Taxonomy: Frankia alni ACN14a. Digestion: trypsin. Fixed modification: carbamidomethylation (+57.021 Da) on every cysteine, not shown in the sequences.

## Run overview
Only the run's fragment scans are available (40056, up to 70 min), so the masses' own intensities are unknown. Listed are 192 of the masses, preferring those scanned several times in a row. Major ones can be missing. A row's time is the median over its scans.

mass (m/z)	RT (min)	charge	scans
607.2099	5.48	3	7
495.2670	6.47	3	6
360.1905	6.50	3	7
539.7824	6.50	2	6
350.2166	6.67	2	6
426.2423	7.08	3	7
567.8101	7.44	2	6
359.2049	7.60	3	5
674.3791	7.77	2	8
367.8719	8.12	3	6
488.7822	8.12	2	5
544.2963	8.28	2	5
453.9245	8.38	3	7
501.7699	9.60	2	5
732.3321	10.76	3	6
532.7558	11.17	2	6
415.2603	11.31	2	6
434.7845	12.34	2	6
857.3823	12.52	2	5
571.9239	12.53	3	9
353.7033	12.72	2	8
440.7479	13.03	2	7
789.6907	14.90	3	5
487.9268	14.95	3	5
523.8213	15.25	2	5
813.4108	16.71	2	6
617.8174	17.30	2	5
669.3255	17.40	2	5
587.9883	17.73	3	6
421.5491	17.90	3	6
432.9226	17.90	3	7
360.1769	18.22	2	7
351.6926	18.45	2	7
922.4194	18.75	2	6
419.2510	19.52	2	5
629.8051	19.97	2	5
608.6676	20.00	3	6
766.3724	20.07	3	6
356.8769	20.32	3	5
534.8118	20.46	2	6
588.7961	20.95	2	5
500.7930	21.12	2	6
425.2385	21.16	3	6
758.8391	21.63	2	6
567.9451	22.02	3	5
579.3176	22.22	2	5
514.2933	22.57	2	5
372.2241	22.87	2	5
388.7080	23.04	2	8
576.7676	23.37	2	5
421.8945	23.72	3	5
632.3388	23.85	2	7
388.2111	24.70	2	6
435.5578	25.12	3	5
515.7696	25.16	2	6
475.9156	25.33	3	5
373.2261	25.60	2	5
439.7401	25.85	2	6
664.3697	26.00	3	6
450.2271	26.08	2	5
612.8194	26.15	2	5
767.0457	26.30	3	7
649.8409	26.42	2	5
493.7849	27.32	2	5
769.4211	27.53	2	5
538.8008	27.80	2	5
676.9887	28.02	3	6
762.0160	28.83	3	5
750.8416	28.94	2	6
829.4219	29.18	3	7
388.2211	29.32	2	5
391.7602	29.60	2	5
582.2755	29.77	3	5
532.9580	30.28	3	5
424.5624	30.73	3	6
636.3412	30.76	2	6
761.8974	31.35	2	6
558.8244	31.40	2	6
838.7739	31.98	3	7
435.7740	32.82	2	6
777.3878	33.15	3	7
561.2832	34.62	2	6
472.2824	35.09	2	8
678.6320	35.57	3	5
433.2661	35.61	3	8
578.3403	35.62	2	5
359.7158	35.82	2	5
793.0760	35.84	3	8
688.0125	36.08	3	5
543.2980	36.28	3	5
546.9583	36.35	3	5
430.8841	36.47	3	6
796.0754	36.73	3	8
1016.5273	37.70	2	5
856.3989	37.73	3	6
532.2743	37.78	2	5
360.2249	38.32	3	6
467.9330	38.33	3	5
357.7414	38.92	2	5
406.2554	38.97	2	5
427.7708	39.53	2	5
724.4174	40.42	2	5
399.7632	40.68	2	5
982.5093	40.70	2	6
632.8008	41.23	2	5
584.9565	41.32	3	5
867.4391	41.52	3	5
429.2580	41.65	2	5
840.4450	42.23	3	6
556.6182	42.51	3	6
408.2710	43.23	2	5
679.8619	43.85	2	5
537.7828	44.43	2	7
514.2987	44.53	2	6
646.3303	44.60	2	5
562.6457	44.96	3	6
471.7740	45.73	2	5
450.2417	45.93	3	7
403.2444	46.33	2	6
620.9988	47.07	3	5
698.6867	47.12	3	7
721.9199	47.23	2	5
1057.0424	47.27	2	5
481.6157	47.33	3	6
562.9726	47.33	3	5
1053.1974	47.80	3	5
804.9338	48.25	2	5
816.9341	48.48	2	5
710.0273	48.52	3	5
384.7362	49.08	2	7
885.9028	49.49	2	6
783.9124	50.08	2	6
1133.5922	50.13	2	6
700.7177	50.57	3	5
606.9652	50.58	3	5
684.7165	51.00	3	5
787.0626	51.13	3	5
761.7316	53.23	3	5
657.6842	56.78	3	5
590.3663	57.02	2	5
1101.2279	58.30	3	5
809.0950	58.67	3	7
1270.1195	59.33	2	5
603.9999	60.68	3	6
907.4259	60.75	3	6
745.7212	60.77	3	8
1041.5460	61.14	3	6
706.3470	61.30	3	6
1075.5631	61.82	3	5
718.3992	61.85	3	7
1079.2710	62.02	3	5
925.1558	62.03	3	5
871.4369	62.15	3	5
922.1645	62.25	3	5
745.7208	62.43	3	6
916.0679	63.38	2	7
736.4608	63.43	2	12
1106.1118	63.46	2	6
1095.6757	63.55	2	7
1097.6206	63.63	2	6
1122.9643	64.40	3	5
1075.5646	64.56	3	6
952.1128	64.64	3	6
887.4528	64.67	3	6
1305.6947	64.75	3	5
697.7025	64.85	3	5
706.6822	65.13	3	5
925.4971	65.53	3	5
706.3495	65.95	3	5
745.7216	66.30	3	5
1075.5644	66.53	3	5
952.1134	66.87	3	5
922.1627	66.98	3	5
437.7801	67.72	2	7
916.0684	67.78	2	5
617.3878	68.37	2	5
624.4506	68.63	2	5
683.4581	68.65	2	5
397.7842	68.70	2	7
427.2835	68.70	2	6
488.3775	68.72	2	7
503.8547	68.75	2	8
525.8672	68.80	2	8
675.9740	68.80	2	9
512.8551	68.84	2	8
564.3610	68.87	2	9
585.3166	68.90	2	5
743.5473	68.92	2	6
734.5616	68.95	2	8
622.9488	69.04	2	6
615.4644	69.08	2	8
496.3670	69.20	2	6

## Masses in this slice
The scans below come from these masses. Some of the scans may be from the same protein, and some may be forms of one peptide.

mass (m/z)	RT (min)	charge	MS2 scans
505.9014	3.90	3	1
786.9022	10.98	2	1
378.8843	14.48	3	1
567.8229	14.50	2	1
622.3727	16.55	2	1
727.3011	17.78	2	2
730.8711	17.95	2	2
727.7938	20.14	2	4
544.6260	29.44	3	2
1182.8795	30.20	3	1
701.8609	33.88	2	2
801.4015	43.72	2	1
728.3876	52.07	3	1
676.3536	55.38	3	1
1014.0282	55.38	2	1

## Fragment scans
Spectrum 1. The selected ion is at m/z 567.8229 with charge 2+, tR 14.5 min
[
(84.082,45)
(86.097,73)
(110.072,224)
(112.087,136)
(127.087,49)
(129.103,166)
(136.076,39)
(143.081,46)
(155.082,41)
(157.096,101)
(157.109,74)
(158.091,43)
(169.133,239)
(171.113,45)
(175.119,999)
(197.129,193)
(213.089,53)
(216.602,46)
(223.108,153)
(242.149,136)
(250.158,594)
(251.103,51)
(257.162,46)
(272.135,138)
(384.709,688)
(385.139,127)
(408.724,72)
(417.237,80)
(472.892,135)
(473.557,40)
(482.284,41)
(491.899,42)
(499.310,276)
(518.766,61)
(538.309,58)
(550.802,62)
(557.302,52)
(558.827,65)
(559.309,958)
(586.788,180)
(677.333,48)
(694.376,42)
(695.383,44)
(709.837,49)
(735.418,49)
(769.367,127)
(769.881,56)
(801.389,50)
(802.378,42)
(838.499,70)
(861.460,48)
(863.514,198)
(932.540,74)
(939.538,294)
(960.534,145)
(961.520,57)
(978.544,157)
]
Match: RDKYNALVR
Estimated probability: 99%
Protein: Transcription termination factor Rho (rho, Q0RD98)
Peak identities: y1 (175.119), y6 (735.418), y7 (863.514), y8 (978.544), b2 (272.135), b5 (677.333), b7 (861.460), b8 (960.534), y1-H2O (157.109), y1-NH3 (158.091), y2-NH3 (257.162), y8-NH3 (961.520), a8 (932.540), prec-H2O++ (558.827), prec-NH3++ (559.309), imm(K-NH3) (84.082), imm(L/I) (86.097), imm(R-NH3) (112.087), imm(Y) (136.076)

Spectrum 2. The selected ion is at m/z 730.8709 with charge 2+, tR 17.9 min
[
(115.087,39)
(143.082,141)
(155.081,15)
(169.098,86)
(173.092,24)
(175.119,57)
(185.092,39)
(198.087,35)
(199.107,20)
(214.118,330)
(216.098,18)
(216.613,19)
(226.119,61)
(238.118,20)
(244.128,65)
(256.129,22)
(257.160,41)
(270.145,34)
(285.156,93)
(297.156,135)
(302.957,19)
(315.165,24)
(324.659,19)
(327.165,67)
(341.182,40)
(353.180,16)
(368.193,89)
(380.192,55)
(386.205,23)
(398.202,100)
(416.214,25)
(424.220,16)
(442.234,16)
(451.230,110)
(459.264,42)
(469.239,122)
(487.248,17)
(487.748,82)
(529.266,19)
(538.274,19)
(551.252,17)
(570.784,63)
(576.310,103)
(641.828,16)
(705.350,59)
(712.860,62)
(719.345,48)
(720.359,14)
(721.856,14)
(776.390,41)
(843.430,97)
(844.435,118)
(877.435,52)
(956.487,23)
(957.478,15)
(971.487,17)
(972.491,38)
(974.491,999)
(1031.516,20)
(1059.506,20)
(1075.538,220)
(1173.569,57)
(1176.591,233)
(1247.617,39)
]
Match: AAAATTPTAEGATATR
Estimated probability: 99%
Protein: Transcription termination factor Rho (rho, Q0RD98)
Peak identities: y1 (175.119), y6 (576.310), y7 (705.350), y8 (776.390), y9 (877.435), y10 (974.491), y10++ (487.748), y11 (1075.538), y11++ (538.274), y12 (1176.591), y13 (1247.617), b2 (143.082), b3 (214.118), b4 (285.156), b5 (386.205), b6 (487.248), y10-H2O (956.487), y11-H2O++ (529.266), b5-H2O (368.193), b6-H2O (469.239), a2 (115.087), a4 (257.160), prec-H2O++ (721.856), AT-H2O internal (155.081), AT internal (173.092), TP internal (199.107), AAT-H2O internal (226.119), AAT internal (244.128), PTA internal (270.145), AAAT internal (315.165)

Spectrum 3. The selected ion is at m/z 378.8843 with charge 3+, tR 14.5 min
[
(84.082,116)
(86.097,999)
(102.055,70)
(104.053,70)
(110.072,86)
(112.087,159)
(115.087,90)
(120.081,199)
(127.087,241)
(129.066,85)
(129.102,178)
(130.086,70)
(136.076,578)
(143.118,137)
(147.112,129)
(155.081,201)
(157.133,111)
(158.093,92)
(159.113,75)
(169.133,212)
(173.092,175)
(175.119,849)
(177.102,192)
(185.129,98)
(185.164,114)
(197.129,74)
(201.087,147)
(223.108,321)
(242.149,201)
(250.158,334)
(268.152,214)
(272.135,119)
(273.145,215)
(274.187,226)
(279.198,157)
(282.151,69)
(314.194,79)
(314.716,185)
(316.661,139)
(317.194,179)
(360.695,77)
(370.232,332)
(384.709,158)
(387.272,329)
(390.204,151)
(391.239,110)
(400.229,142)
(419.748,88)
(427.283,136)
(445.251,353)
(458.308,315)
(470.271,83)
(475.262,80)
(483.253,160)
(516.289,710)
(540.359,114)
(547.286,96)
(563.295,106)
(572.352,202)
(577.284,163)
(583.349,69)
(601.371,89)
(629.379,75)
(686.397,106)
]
Match: RDKYNALVR
Estimated probability: 99%
Protein: Transcription termination factor Rho (rho, Q0RD98)
Peak identities: y1 (175.119), y2 (274.187), y3 (387.272), y4 (458.308), y5 (572.352), b2 (272.135), b3 (400.229), b4 (563.295), b4++ (282.151), y1-NH3 (158.093), b4-H2O++ (273.145), imm(K-NH3) (84.082), imm(L/I) (86.097), imm(R-NH3) (112.087), imm(Y) (136.076)

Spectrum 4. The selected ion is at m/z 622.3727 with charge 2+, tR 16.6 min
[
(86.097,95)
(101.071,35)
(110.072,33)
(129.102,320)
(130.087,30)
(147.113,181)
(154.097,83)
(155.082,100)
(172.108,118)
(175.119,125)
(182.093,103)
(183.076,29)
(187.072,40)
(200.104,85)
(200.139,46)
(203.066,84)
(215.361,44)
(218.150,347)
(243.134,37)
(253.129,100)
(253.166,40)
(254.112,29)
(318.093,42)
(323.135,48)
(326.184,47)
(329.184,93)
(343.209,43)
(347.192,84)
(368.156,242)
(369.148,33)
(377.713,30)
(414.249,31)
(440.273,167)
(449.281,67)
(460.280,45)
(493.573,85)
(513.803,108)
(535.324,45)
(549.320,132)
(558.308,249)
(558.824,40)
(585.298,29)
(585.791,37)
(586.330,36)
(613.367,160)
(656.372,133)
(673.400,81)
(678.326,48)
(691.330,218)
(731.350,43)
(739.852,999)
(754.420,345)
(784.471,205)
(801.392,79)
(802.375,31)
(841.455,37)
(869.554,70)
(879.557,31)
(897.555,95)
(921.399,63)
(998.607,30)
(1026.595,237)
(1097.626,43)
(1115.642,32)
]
Match: LRESVAKLEAK
Estimated probability: 99%
Protein: ATPase involved in DNA repair (FRAAL0957, Q0RS42)
Peak identities: y1 (147.113), y2 (218.150), y3 (347.192), y4 (460.280), b6 (656.372), b7 (784.471), b8 (897.555), b8++ (449.281), b9 (1026.595), b9++ (513.803), b10 (1097.626), b10++ (549.320), y1-H2O (129.102), y1-NH3 (130.087), y2-H2O (200.139), y3-H2O (329.184), y8-H2O++ (414.249), b2-NH3 (253.166), b8-H2O++ (440.273), a8 (869.554), a9 (998.607), prec-H2O++ (613.367), imm(L/I) (86.097)

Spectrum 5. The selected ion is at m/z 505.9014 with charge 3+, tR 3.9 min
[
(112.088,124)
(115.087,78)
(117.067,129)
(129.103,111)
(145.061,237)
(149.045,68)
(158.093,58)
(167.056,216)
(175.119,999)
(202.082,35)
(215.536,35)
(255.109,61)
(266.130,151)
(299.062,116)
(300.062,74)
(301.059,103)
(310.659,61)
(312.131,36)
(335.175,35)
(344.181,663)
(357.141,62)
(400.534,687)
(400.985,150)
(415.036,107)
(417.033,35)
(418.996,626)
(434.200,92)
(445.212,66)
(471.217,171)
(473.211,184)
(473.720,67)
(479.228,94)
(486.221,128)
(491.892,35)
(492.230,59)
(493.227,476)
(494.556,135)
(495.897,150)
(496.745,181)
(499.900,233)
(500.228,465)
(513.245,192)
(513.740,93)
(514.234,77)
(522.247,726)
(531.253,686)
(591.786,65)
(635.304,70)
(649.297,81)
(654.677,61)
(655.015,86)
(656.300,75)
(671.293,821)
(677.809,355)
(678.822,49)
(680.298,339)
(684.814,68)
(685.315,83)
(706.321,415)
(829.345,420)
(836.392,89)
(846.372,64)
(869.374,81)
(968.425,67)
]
Match: SGGDRPGSDRPGSDR
Estimated probability: 99%
Protein: Transcription termination factor Rho (rho, Q0RD98)
Peak identities: y1 (175.119), y4 (434.200), y5 (531.253), y5++ (266.130), y6++ (344.181), y8++ (445.212), y9++ (473.720), y10++ (522.247), b2 (145.061), b3 (202.082), b5 (473.211), b9 (829.345), b10++ (493.227), b14++ (671.293), y1-NH3 (158.093), y5-H2O (513.245), y6-H2O++ (335.175), y10-NH3++ (513.740), y11-NH3++ (591.786), y12-NH3++ (649.297), y13-NH3++ (677.809), y14-NH3++ (706.321), b10-NH3 (968.425), a2 (117.067), prec-H2O+++ (499.900), prec-NH3+++ (500.228), PGSD internal (357.141), imm(R-NH3) (112.088)

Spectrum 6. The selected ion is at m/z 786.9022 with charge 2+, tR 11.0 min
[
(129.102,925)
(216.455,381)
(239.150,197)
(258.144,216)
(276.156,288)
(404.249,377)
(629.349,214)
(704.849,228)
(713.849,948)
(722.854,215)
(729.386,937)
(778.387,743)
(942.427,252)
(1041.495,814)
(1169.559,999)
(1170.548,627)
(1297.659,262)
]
Match: DAELRDNQVQKEK
Estimated probability: 99%
Protein: ATPase involved in DNA repair (FRAAL0957, Q0RS42)
Peak identities: y2 (276.156), y3 (404.249), y10++ (629.349), y12++ (729.386), b8 (942.427), b9 (1041.495), b10 (1169.559), b11 (1297.659), b12++ (713.849), y1-H2O (129.102), y2-H2O (258.144), b12-H2O++ (704.849), prec-NH3++ (778.387)

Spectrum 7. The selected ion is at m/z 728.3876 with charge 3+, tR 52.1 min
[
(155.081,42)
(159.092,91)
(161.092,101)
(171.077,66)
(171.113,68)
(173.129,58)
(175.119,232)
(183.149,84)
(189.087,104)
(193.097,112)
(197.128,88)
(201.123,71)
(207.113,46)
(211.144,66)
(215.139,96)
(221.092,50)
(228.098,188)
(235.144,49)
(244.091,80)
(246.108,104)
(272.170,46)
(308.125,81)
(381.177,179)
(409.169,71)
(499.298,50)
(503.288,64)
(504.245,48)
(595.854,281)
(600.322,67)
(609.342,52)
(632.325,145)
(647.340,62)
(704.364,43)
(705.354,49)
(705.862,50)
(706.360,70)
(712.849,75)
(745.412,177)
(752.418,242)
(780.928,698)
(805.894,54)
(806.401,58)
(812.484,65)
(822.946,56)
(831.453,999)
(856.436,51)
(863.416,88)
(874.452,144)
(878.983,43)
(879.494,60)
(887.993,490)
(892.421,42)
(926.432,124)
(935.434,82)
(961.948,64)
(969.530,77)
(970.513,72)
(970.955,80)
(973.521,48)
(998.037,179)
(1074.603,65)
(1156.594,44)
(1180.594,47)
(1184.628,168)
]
Match: TSGYLTGPTDVYVSLAQVRR
Estimated probability: 90%
Protein: Transcription termination factor Rho (rho, Q0RD98)
Peak identities: y1 (175.119), y10++ (595.854), y13++ (752.418), y14++ (780.928), y15++ (831.453), y16++ (887.993), y17++ (969.530), y18++ (998.037), b2 (189.087), b3 (246.108), b4 (409.169), y9-NH3 (1074.603), y15-NH3++ (822.946), y16-H2O++ (878.983), b2-H2O (171.077), b3-H2O (228.098), b5-H2O (504.245), a2 (161.092), a4 (381.177), GP internal (155.081), SL-CO internal (173.129), GY-CO internal (193.097), LT-H2O internal (197.128), SL internal (201.123), LT internal (215.139), GY internal (221.092), SGY internal (308.125)

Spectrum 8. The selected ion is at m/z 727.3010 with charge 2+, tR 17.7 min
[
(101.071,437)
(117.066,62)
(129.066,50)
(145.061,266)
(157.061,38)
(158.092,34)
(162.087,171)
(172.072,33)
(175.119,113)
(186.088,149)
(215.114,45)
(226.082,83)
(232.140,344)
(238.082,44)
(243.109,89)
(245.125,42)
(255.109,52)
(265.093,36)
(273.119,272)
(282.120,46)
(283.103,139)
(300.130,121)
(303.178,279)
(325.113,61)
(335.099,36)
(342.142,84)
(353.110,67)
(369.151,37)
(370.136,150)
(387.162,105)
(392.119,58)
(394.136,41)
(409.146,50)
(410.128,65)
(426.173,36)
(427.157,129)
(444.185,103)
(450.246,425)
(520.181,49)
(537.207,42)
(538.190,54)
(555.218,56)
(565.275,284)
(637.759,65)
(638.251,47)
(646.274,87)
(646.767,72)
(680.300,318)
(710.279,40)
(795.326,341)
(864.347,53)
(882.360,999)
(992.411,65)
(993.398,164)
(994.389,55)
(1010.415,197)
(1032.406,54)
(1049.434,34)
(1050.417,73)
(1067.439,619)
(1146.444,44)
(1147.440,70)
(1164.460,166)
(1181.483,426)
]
Match: SGQNGQSDDDFAGR
Estimated probability: 99%
Protein: Transcription termination factor Rho (rho, Q0RD98)
Peak identities: y1 (175.119), y2 (232.140), y3 (303.178), y4 (450.246), y5 (565.275), y6 (680.300), y7 (795.326), y8 (882.360), y9 (1010.415), y10 (1067.439), y11 (1181.483), b2 (145.061), b3 (273.119), b4 (387.162), b5 (444.185), y1-NH3 (158.092), y2-NH3 (215.114), y8-H2O (864.347), y9-H2O (992.411), y9-NH3 (993.398), y10-H2O (1049.434), y10-NH3 (1050.417), y11-NH3 (1164.460), y12-H2O++ (646.274), y12-NH3++ (646.767), b3-H2O (255.109), b4-H2O (369.151), b4-NH3 (370.136), b5-H2O (426.173), b5-NH3 (427.157), b6-NH3 (555.218), a2 (117.066), a3 (245.125), AG internal (129.066), NG internal (172.072), GQ internal (186.088), QN internal (243.109), GQN internal (300.130), imm(Q) (101.071)

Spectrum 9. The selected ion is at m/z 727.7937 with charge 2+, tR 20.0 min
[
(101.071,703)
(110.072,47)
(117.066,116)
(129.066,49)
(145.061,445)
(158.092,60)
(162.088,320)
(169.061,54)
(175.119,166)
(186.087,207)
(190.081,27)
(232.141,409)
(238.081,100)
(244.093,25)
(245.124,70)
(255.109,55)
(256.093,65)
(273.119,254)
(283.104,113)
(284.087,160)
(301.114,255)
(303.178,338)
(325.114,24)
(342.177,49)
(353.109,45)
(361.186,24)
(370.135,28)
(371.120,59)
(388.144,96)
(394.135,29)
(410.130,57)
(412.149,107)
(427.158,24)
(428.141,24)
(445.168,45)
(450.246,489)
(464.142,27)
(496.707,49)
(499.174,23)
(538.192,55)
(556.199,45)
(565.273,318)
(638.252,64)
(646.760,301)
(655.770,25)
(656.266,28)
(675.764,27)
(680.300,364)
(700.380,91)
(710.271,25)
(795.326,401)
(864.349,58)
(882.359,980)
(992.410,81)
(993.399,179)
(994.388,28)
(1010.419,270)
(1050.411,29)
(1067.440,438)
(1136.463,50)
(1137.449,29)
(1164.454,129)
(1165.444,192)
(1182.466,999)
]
Relative to scan 8, the neutral mass is about 0.99 Da heavier. Shared peaks include scan 8's y3, y4, y5, y6, y7, y8, y9 and y10. Moved by the same mass: scan 8's b4 to 388.144, b5 to 445.168, y11 to 1182.466.
Match: SGQN(deam)GQSDDDFAGR
Estimated probability: 99%
Protein: Transcription termination factor Rho (rho, Q0RD98)
Peak identities: y1 (175.119), y2 (232.141), y3 (303.178), y4 (450.246), y5 (565.273), y6 (680.300), y7 (795.326), y8 (882.359), y9 (1010.419), y10 (1067.440), y11 (1182.466), y12++ (655.770), b2 (145.061), b3 (273.119), b4 (388.144), b5 (445.168), y1-NH3 (158.092), y8-H2O (864.349), y9-H2O (992.410), y9-NH3 (993.399), y9-H2O++ (496.707), y10-NH3 (1050.411), y11-H2O (1164.454), y11-NH3 (1165.444), y12-H2O++ (646.760), y13-NH3++ (675.764), b3-H2O (255.109), b3-NH3 (256.093), b4-H2O (370.135), b4-NH3 (371.120), b5-H2O (427.158), b5-NH3 (428.141), b6-NH3 (556.199), a2 (117.066), a3 (245.124), AG internal (129.066), GQ internal (186.087), QN(deam) internal (244.093), GQN(deam) internal (301.114), imm(Q) (101.071), y12++ M+1 (656.266)

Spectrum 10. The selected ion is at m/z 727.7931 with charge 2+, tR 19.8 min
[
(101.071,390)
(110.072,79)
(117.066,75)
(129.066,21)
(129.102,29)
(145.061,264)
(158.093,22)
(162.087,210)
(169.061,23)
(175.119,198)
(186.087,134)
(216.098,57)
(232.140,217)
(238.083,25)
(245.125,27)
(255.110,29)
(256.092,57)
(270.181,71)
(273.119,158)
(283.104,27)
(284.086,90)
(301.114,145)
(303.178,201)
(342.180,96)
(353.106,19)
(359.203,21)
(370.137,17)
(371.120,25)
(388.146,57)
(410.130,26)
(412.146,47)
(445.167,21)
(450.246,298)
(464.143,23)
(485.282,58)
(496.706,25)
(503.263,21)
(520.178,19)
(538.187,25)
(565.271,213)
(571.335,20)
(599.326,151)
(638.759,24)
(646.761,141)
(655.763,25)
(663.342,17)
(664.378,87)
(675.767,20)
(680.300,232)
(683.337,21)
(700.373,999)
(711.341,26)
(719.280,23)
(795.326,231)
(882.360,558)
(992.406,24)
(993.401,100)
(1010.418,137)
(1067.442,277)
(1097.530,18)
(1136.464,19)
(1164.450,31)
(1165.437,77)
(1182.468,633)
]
Same precursor as scan 9 and at about the same time. The peaks in common include scan 9's y5, y6, y7, y8, y9, y10, y11 and y12++.
Match: SGQN(deam)GQSDDDFAGR
Estimated probability: 99%
Protein: Transcription termination factor Rho (rho, Q0RD98)
Peak identities: y1 (175.119), y2 (232.140), y3 (303.178), y4 (450.246), y5 (565.271), y6 (680.300), y7 (795.326), y8 (882.360), y9 (1010.418), y10 (1067.442), y11 (1182.468), y12++ (655.763), b2 (145.061), b3 (273.119), b4 (388.146), b5 (445.167), y1-NH3 (158.093), y9-H2O (992.406), y9-H2O++ (496.706), y11-H2O (1164.450), y11-NH3 (1165.437), y12-H2O++ (646.761), y13-NH3++ (675.767), b3-H2O (255.110), b3-NH3 (256.092), b4-H2O (370.137), b4-NH3 (371.120), a2 (117.066), a3 (245.125), prec-NH3++ (719.280), AG internal (129.066), GQ internal (186.087), QS internal (216.098), GQN(deam) internal (301.114), imm(Q) (101.071)

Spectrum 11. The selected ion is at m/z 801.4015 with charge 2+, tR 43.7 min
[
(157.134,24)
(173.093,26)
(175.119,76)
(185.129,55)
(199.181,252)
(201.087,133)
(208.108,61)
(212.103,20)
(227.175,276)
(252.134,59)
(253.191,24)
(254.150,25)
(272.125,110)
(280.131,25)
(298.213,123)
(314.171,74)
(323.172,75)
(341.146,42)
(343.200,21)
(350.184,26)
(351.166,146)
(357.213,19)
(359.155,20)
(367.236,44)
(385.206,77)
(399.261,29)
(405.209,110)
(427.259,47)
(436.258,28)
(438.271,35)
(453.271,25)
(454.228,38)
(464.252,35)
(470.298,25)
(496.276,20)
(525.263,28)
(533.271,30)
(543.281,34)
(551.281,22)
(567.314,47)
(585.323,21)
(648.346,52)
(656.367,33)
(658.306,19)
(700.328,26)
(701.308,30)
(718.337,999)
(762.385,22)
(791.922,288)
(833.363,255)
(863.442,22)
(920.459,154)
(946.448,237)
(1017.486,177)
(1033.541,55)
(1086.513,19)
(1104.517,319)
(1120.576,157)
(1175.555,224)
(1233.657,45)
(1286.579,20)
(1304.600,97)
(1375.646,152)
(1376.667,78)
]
Match: LLAEASALDPTDTER
Estimated probability: 99%
Protein: ATPase involved in DNA repair (FRAAL0957, Q0RS42)
Peak identities: y1 (175.119), y3 (405.209), y6 (718.337), y7 (833.363), y8 (946.448), y9 (1017.486), y10 (1104.517), y11 (1175.555), y12 (1304.600), y13 (1375.646), b2 (227.175), b3 (298.213), b4 (427.259), b6 (585.323), b7 (656.367), y6-H2O (700.328), y6-NH3 (701.308), y10-H2O (1086.513), y12-H2O (1286.579), b6-H2O (567.314), a2 (199.181), a4 (399.261), LA-CO internal (157.134), AE-CO internal (173.093), LA internal (185.129), AE internal (201.087), AEA internal (272.125), LAE internal (314.171), ASAL internal (343.200), AEAS internal (359.155), LAEA internal (385.206)
Likely also present: QPAAISIGTNPTFAGR, 2+, precursor 800.92. Ions: y6 (648.346), y7 (762.385), y8 (863.442), y9 (920.459), y10 (1033.541), y11 (1120.576), y12 (1233.657)

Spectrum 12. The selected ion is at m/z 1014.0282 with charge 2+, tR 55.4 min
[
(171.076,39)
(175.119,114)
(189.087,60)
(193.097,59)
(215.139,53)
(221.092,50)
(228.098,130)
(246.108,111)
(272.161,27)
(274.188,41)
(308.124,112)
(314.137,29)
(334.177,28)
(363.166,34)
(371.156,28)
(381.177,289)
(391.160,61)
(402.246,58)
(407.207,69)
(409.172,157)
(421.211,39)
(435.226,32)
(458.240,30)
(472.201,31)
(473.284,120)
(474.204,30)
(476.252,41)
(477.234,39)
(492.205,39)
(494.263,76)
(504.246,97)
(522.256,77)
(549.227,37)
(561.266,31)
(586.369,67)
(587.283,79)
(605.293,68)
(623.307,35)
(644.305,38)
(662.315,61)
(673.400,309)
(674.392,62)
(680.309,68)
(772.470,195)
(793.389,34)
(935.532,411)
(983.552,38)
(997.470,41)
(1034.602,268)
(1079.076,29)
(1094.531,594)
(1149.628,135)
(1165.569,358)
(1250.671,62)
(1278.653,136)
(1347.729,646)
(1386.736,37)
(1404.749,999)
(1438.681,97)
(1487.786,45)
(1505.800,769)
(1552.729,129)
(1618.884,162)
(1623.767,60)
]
Relative to scan 7, the neutral mass is about 156.10 Da lighter. Shared peaks include that scan's b2, b3, b4 and y1.
Match: TSGYLTGPTDVYVSLAQVR
Estimated probability: 99%
Protein: Transcription termination factor Rho (rho, Q0RD98)
Peak identities: y1 (175.119), y2 (274.188), y3 (402.246), y4 (473.284), y5 (586.369), y6 (673.400), y7 (772.470), y8 (935.532), y9 (1034.602), y10 (1149.628), y11 (1250.671), y12 (1347.729), y13 (1404.749), y14 (1505.800), y15 (1618.884), b2 (189.087), b3 (246.108), b4 (409.172), b5 (522.256), b6 (623.307), y13-H2O (1386.736), y14-H2O (1487.786), b2-H2O (171.076), b3-H2O (228.098), b4-H2O (391.160), b5-H2O (504.246), b6-H2O (605.293), b7-H2O (662.315), a4 (381.177), a5 (494.263), GY-CO internal (193.097), LT internal (215.139), GY internal (221.092), LTG internal (272.161), SGY internal (308.124), PTD internal (314.137), GYL internal (334.177), GPTD internal (371.156), SGYL internal (421.211), GYLT internal (435.226), DVYV internal (477.234)
Likely also present: FGVTANCIAPGFIASDMTR, 2+, precursor 1014.48. Ions: y3 (407.207), b5 (476.252), y7 (793.389), y10 (1094.531), y11 (1165.569), y12 (1278.653), y13 (1438.681), y14 (1552.729), y15 (1623.767)

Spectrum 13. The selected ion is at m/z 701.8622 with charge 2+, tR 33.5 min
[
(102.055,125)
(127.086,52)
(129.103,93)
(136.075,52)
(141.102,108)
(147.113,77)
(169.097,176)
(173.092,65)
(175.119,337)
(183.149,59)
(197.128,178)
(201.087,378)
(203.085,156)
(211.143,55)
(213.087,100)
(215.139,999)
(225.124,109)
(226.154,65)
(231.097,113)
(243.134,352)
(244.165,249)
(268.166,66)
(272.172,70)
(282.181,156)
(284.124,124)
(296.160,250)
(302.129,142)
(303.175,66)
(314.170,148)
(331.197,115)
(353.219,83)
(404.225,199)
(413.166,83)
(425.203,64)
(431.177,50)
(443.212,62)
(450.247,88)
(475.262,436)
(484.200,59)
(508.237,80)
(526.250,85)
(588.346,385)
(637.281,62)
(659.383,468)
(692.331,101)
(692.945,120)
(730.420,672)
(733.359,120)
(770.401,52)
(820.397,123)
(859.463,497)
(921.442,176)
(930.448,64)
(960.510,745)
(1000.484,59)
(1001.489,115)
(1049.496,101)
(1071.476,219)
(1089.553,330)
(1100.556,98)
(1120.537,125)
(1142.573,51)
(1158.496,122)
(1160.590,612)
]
Match: EIAETEAALATQR
Estimated probability: 99%
Protein: ATPase involved in DNA repair (FRAAL0957, Q0RS42)
Peak identities: y1 (175.119), y2 (303.175), y3 (404.225), y4 (475.262), y5 (588.346), y6 (659.383), y7 (730.420), y8 (859.463), y9 (960.510), y10 (1089.553), y11 (1160.590), b2 (243.134), b3 (314.170), b4 (443.212), b11 (1100.556), y11-H2O (1142.573), b2-H2O (225.124), b3-H2O (296.160), b4-H2O (425.203), b5-H2O (526.250), a1 (102.055), a2 (215.139), AT internal (173.092), AE internal (201.087), ET-H2O internal (213.087), ET internal (231.097), AETE internal (431.177)

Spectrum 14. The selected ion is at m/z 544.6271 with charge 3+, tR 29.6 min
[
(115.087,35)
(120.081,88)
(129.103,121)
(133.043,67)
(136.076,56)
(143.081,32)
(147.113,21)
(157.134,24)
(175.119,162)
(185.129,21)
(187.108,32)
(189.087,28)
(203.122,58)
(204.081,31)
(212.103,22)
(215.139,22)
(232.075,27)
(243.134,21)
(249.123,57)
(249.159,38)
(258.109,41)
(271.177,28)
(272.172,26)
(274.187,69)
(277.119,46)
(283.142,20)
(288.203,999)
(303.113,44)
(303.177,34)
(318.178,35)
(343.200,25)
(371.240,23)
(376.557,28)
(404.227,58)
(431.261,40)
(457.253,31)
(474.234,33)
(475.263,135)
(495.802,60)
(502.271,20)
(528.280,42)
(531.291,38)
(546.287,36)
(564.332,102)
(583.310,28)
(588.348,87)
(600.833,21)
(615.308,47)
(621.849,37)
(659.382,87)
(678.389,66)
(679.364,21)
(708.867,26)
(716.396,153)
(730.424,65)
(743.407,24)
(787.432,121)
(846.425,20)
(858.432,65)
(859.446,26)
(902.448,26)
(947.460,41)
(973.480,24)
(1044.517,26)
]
Compared with scan 13, this peptide measures about 229.15 Da heavier. The peaks in common include that scan's y1, y2, y3, y4, y5, y6 and y7.
Match: TKEIAETEAALATQR
Estimated probability: 98%
Protein: ATPase involved in DNA repair (FRAAL0957, Q0RS42)
Peak identities: y1 (175.119), y2 (303.177), y3 (404.227), y4 (475.263), y5 (588.348), y6 (659.382), y7 (730.424), b8 (902.448), b9 (973.480), b10 (1044.517), y4-H2O (457.253)

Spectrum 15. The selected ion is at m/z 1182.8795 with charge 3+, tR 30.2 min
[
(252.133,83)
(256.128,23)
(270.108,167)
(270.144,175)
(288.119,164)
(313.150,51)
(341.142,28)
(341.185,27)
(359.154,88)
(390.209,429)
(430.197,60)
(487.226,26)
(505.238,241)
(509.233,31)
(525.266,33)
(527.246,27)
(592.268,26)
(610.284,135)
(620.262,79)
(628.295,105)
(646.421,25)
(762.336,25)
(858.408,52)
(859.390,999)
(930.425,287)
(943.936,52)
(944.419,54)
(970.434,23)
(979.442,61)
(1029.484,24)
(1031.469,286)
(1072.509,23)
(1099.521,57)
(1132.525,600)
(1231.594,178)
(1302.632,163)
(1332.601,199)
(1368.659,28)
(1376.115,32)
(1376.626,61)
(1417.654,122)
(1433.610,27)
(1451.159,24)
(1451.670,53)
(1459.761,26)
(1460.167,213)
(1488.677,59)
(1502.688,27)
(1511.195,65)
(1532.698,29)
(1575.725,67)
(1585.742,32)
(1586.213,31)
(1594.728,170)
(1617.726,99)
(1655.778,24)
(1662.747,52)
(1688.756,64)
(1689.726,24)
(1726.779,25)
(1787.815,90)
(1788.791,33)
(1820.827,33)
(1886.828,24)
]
Match: ESAAPATPASPPHESGPAAGTSSADAVTTAPAADN(deam)GSAR
Estimated probability: 98%
Protein: Transcription termination factor Rho (rho, Q0RD98)
Peak identities: y4 (390.209), y5 (505.238), y6 (620.262), y8 (762.336), y9 (859.390), y9++ (430.197), y10 (930.425), y11 (1031.469), y12 (1132.525), y13 (1231.594), y14 (1302.632), y15 (1417.654), y16 (1488.677), y17 (1575.725), y18 (1662.747), y20 (1820.827), y29++ (1332.601), y30++ (1376.115), y32++ (1460.167), y35++ (1594.728), b3 (288.119), b4 (359.154), b6 (527.246), b7 (628.295), b18 (1655.778), b19 (1726.779), y5-H2O (487.226), y32-H2O++ (1451.159), y32-NH3++ (1451.670), y35-H2O++ (1585.742), y35-NH3++ (1586.213), b3-H2O (270.108), b4-H2O (341.142), b6-H2O (509.233), b7-H2O (610.284), PAT-H2O internal (252.133), PAS internal (256.128), PAT internal (270.144), SGPA internal (313.150), PATPAS internal (525.266), y30++ M+1 (1376.626)

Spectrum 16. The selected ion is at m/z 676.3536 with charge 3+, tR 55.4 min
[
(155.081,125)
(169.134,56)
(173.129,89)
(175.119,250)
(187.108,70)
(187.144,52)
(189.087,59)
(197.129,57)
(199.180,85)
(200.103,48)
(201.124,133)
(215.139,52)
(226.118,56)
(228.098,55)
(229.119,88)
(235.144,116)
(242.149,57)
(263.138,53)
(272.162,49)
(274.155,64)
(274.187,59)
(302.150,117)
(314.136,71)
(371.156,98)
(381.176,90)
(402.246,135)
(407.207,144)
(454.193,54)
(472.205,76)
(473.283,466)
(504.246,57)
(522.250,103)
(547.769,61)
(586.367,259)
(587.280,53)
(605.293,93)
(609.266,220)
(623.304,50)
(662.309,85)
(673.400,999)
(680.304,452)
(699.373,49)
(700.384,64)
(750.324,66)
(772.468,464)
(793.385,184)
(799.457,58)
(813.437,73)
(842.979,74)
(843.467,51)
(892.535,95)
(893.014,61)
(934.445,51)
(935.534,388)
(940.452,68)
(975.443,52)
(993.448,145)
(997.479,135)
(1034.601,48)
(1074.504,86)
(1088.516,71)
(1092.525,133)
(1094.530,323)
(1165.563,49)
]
Same neutral mass as scan 12, in a different charge state and at about the same time. Recurring here: scan 12's y2, y3, y4, y5, y6, y7, y8 and y9.
Match: TSGYLTGPTDVYVSLAQVR
Estimated probability: 99%
Protein: Transcription termination factor Rho (rho, Q0RD98)
Peak identities: y1 (175.119), y2 (274.187), y3 (402.246), y4 (473.283), y5 (586.367), y6 (673.400), y7 (772.468), y8 (935.534), y9 (1034.601), b2 (189.087), b6 (623.304), b10 (993.448), b11 (1092.525), b3-H2O (228.098), b5-H2O (504.246), b6-H2O (605.293), b7-H2O (662.309), b10-H2O (975.443), b11-H2O (1074.504), GP internal (155.081), SL-CO internal (173.129), VS internal (187.108), LT-CO internal (187.144), LT-H2O internal (197.129), AQ internal (200.103), SL internal (201.124), LT internal (215.139), VY-CO internal (235.144), VY internal (263.138), LTG internal (272.162), PTD internal (314.136), GPTD internal (371.156)
Likely also present: FGVTANCIAPGFIASDMTR, 3+, precursor 676.66. Ions: y3 (407.207), y5 (609.266), y6 (680.304), b7 (750.324), y7 (793.385), b9 (934.445), y8 (940.452), y9 (997.479), b11 (1088.516), y10 (1094.530), y11 (1165.563)

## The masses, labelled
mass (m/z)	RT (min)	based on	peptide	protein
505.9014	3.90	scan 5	SGGDRPGSDRPGSDR	rho
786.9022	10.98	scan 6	DAELRDNQVQKEK	ATPase involved in DNA repair (Q0RS42)
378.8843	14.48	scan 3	RDKYNALVR	rho
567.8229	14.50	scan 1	RDKYNALVR	rho
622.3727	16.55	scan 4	LRESVAKLEAK	ATPase involved in DNA repair (Q0RS42)
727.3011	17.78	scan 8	SGQNGQSDDDFAGR	rho
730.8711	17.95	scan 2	AAAATTPTAEGATATR	rho
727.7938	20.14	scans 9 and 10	SGQN(deam)GQSDDDFAGR	rho
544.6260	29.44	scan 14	TKEIAETEAALATQR	ATPase involved in DNA repair (Q0RS42)
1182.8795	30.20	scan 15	ESAAPATPASPPHESGPAAGTSSADAVTTAPAADN(deam)GSAR	rho
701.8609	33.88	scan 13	EIAETEAALATQR	ATPase involved in DNA repair (Q0RS42)
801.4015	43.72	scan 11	LLAEASALDPTDTER	ATPase involved in DNA repair (Q0RS42)
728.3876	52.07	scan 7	TSGYLTGPTDVYVSLAQVRR	rho
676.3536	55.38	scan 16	TSGYLTGPTDVYVSLAQVR	rho
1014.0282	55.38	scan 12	TSGYLTGPTDVYVSLAQVR	rho

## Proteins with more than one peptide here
- Scans 1, 2, 3, 5, 7, 8, 9, 10, 12, 15 and 16: 7 peptides of Transcription termination factor Rho (rho, Q0RD98). These scans cover residues 5-43, 50-65, 355-383, 435-454 and 477-485 of its 791 residues.
- Scans 4, 6, 11, 13 and 14: 5 peptides of ATPase involved in DNA repair (FRAAL0957, Q0RS42). These scans cover residues 304-331, 390-400 and 410-424 of its 432 residues.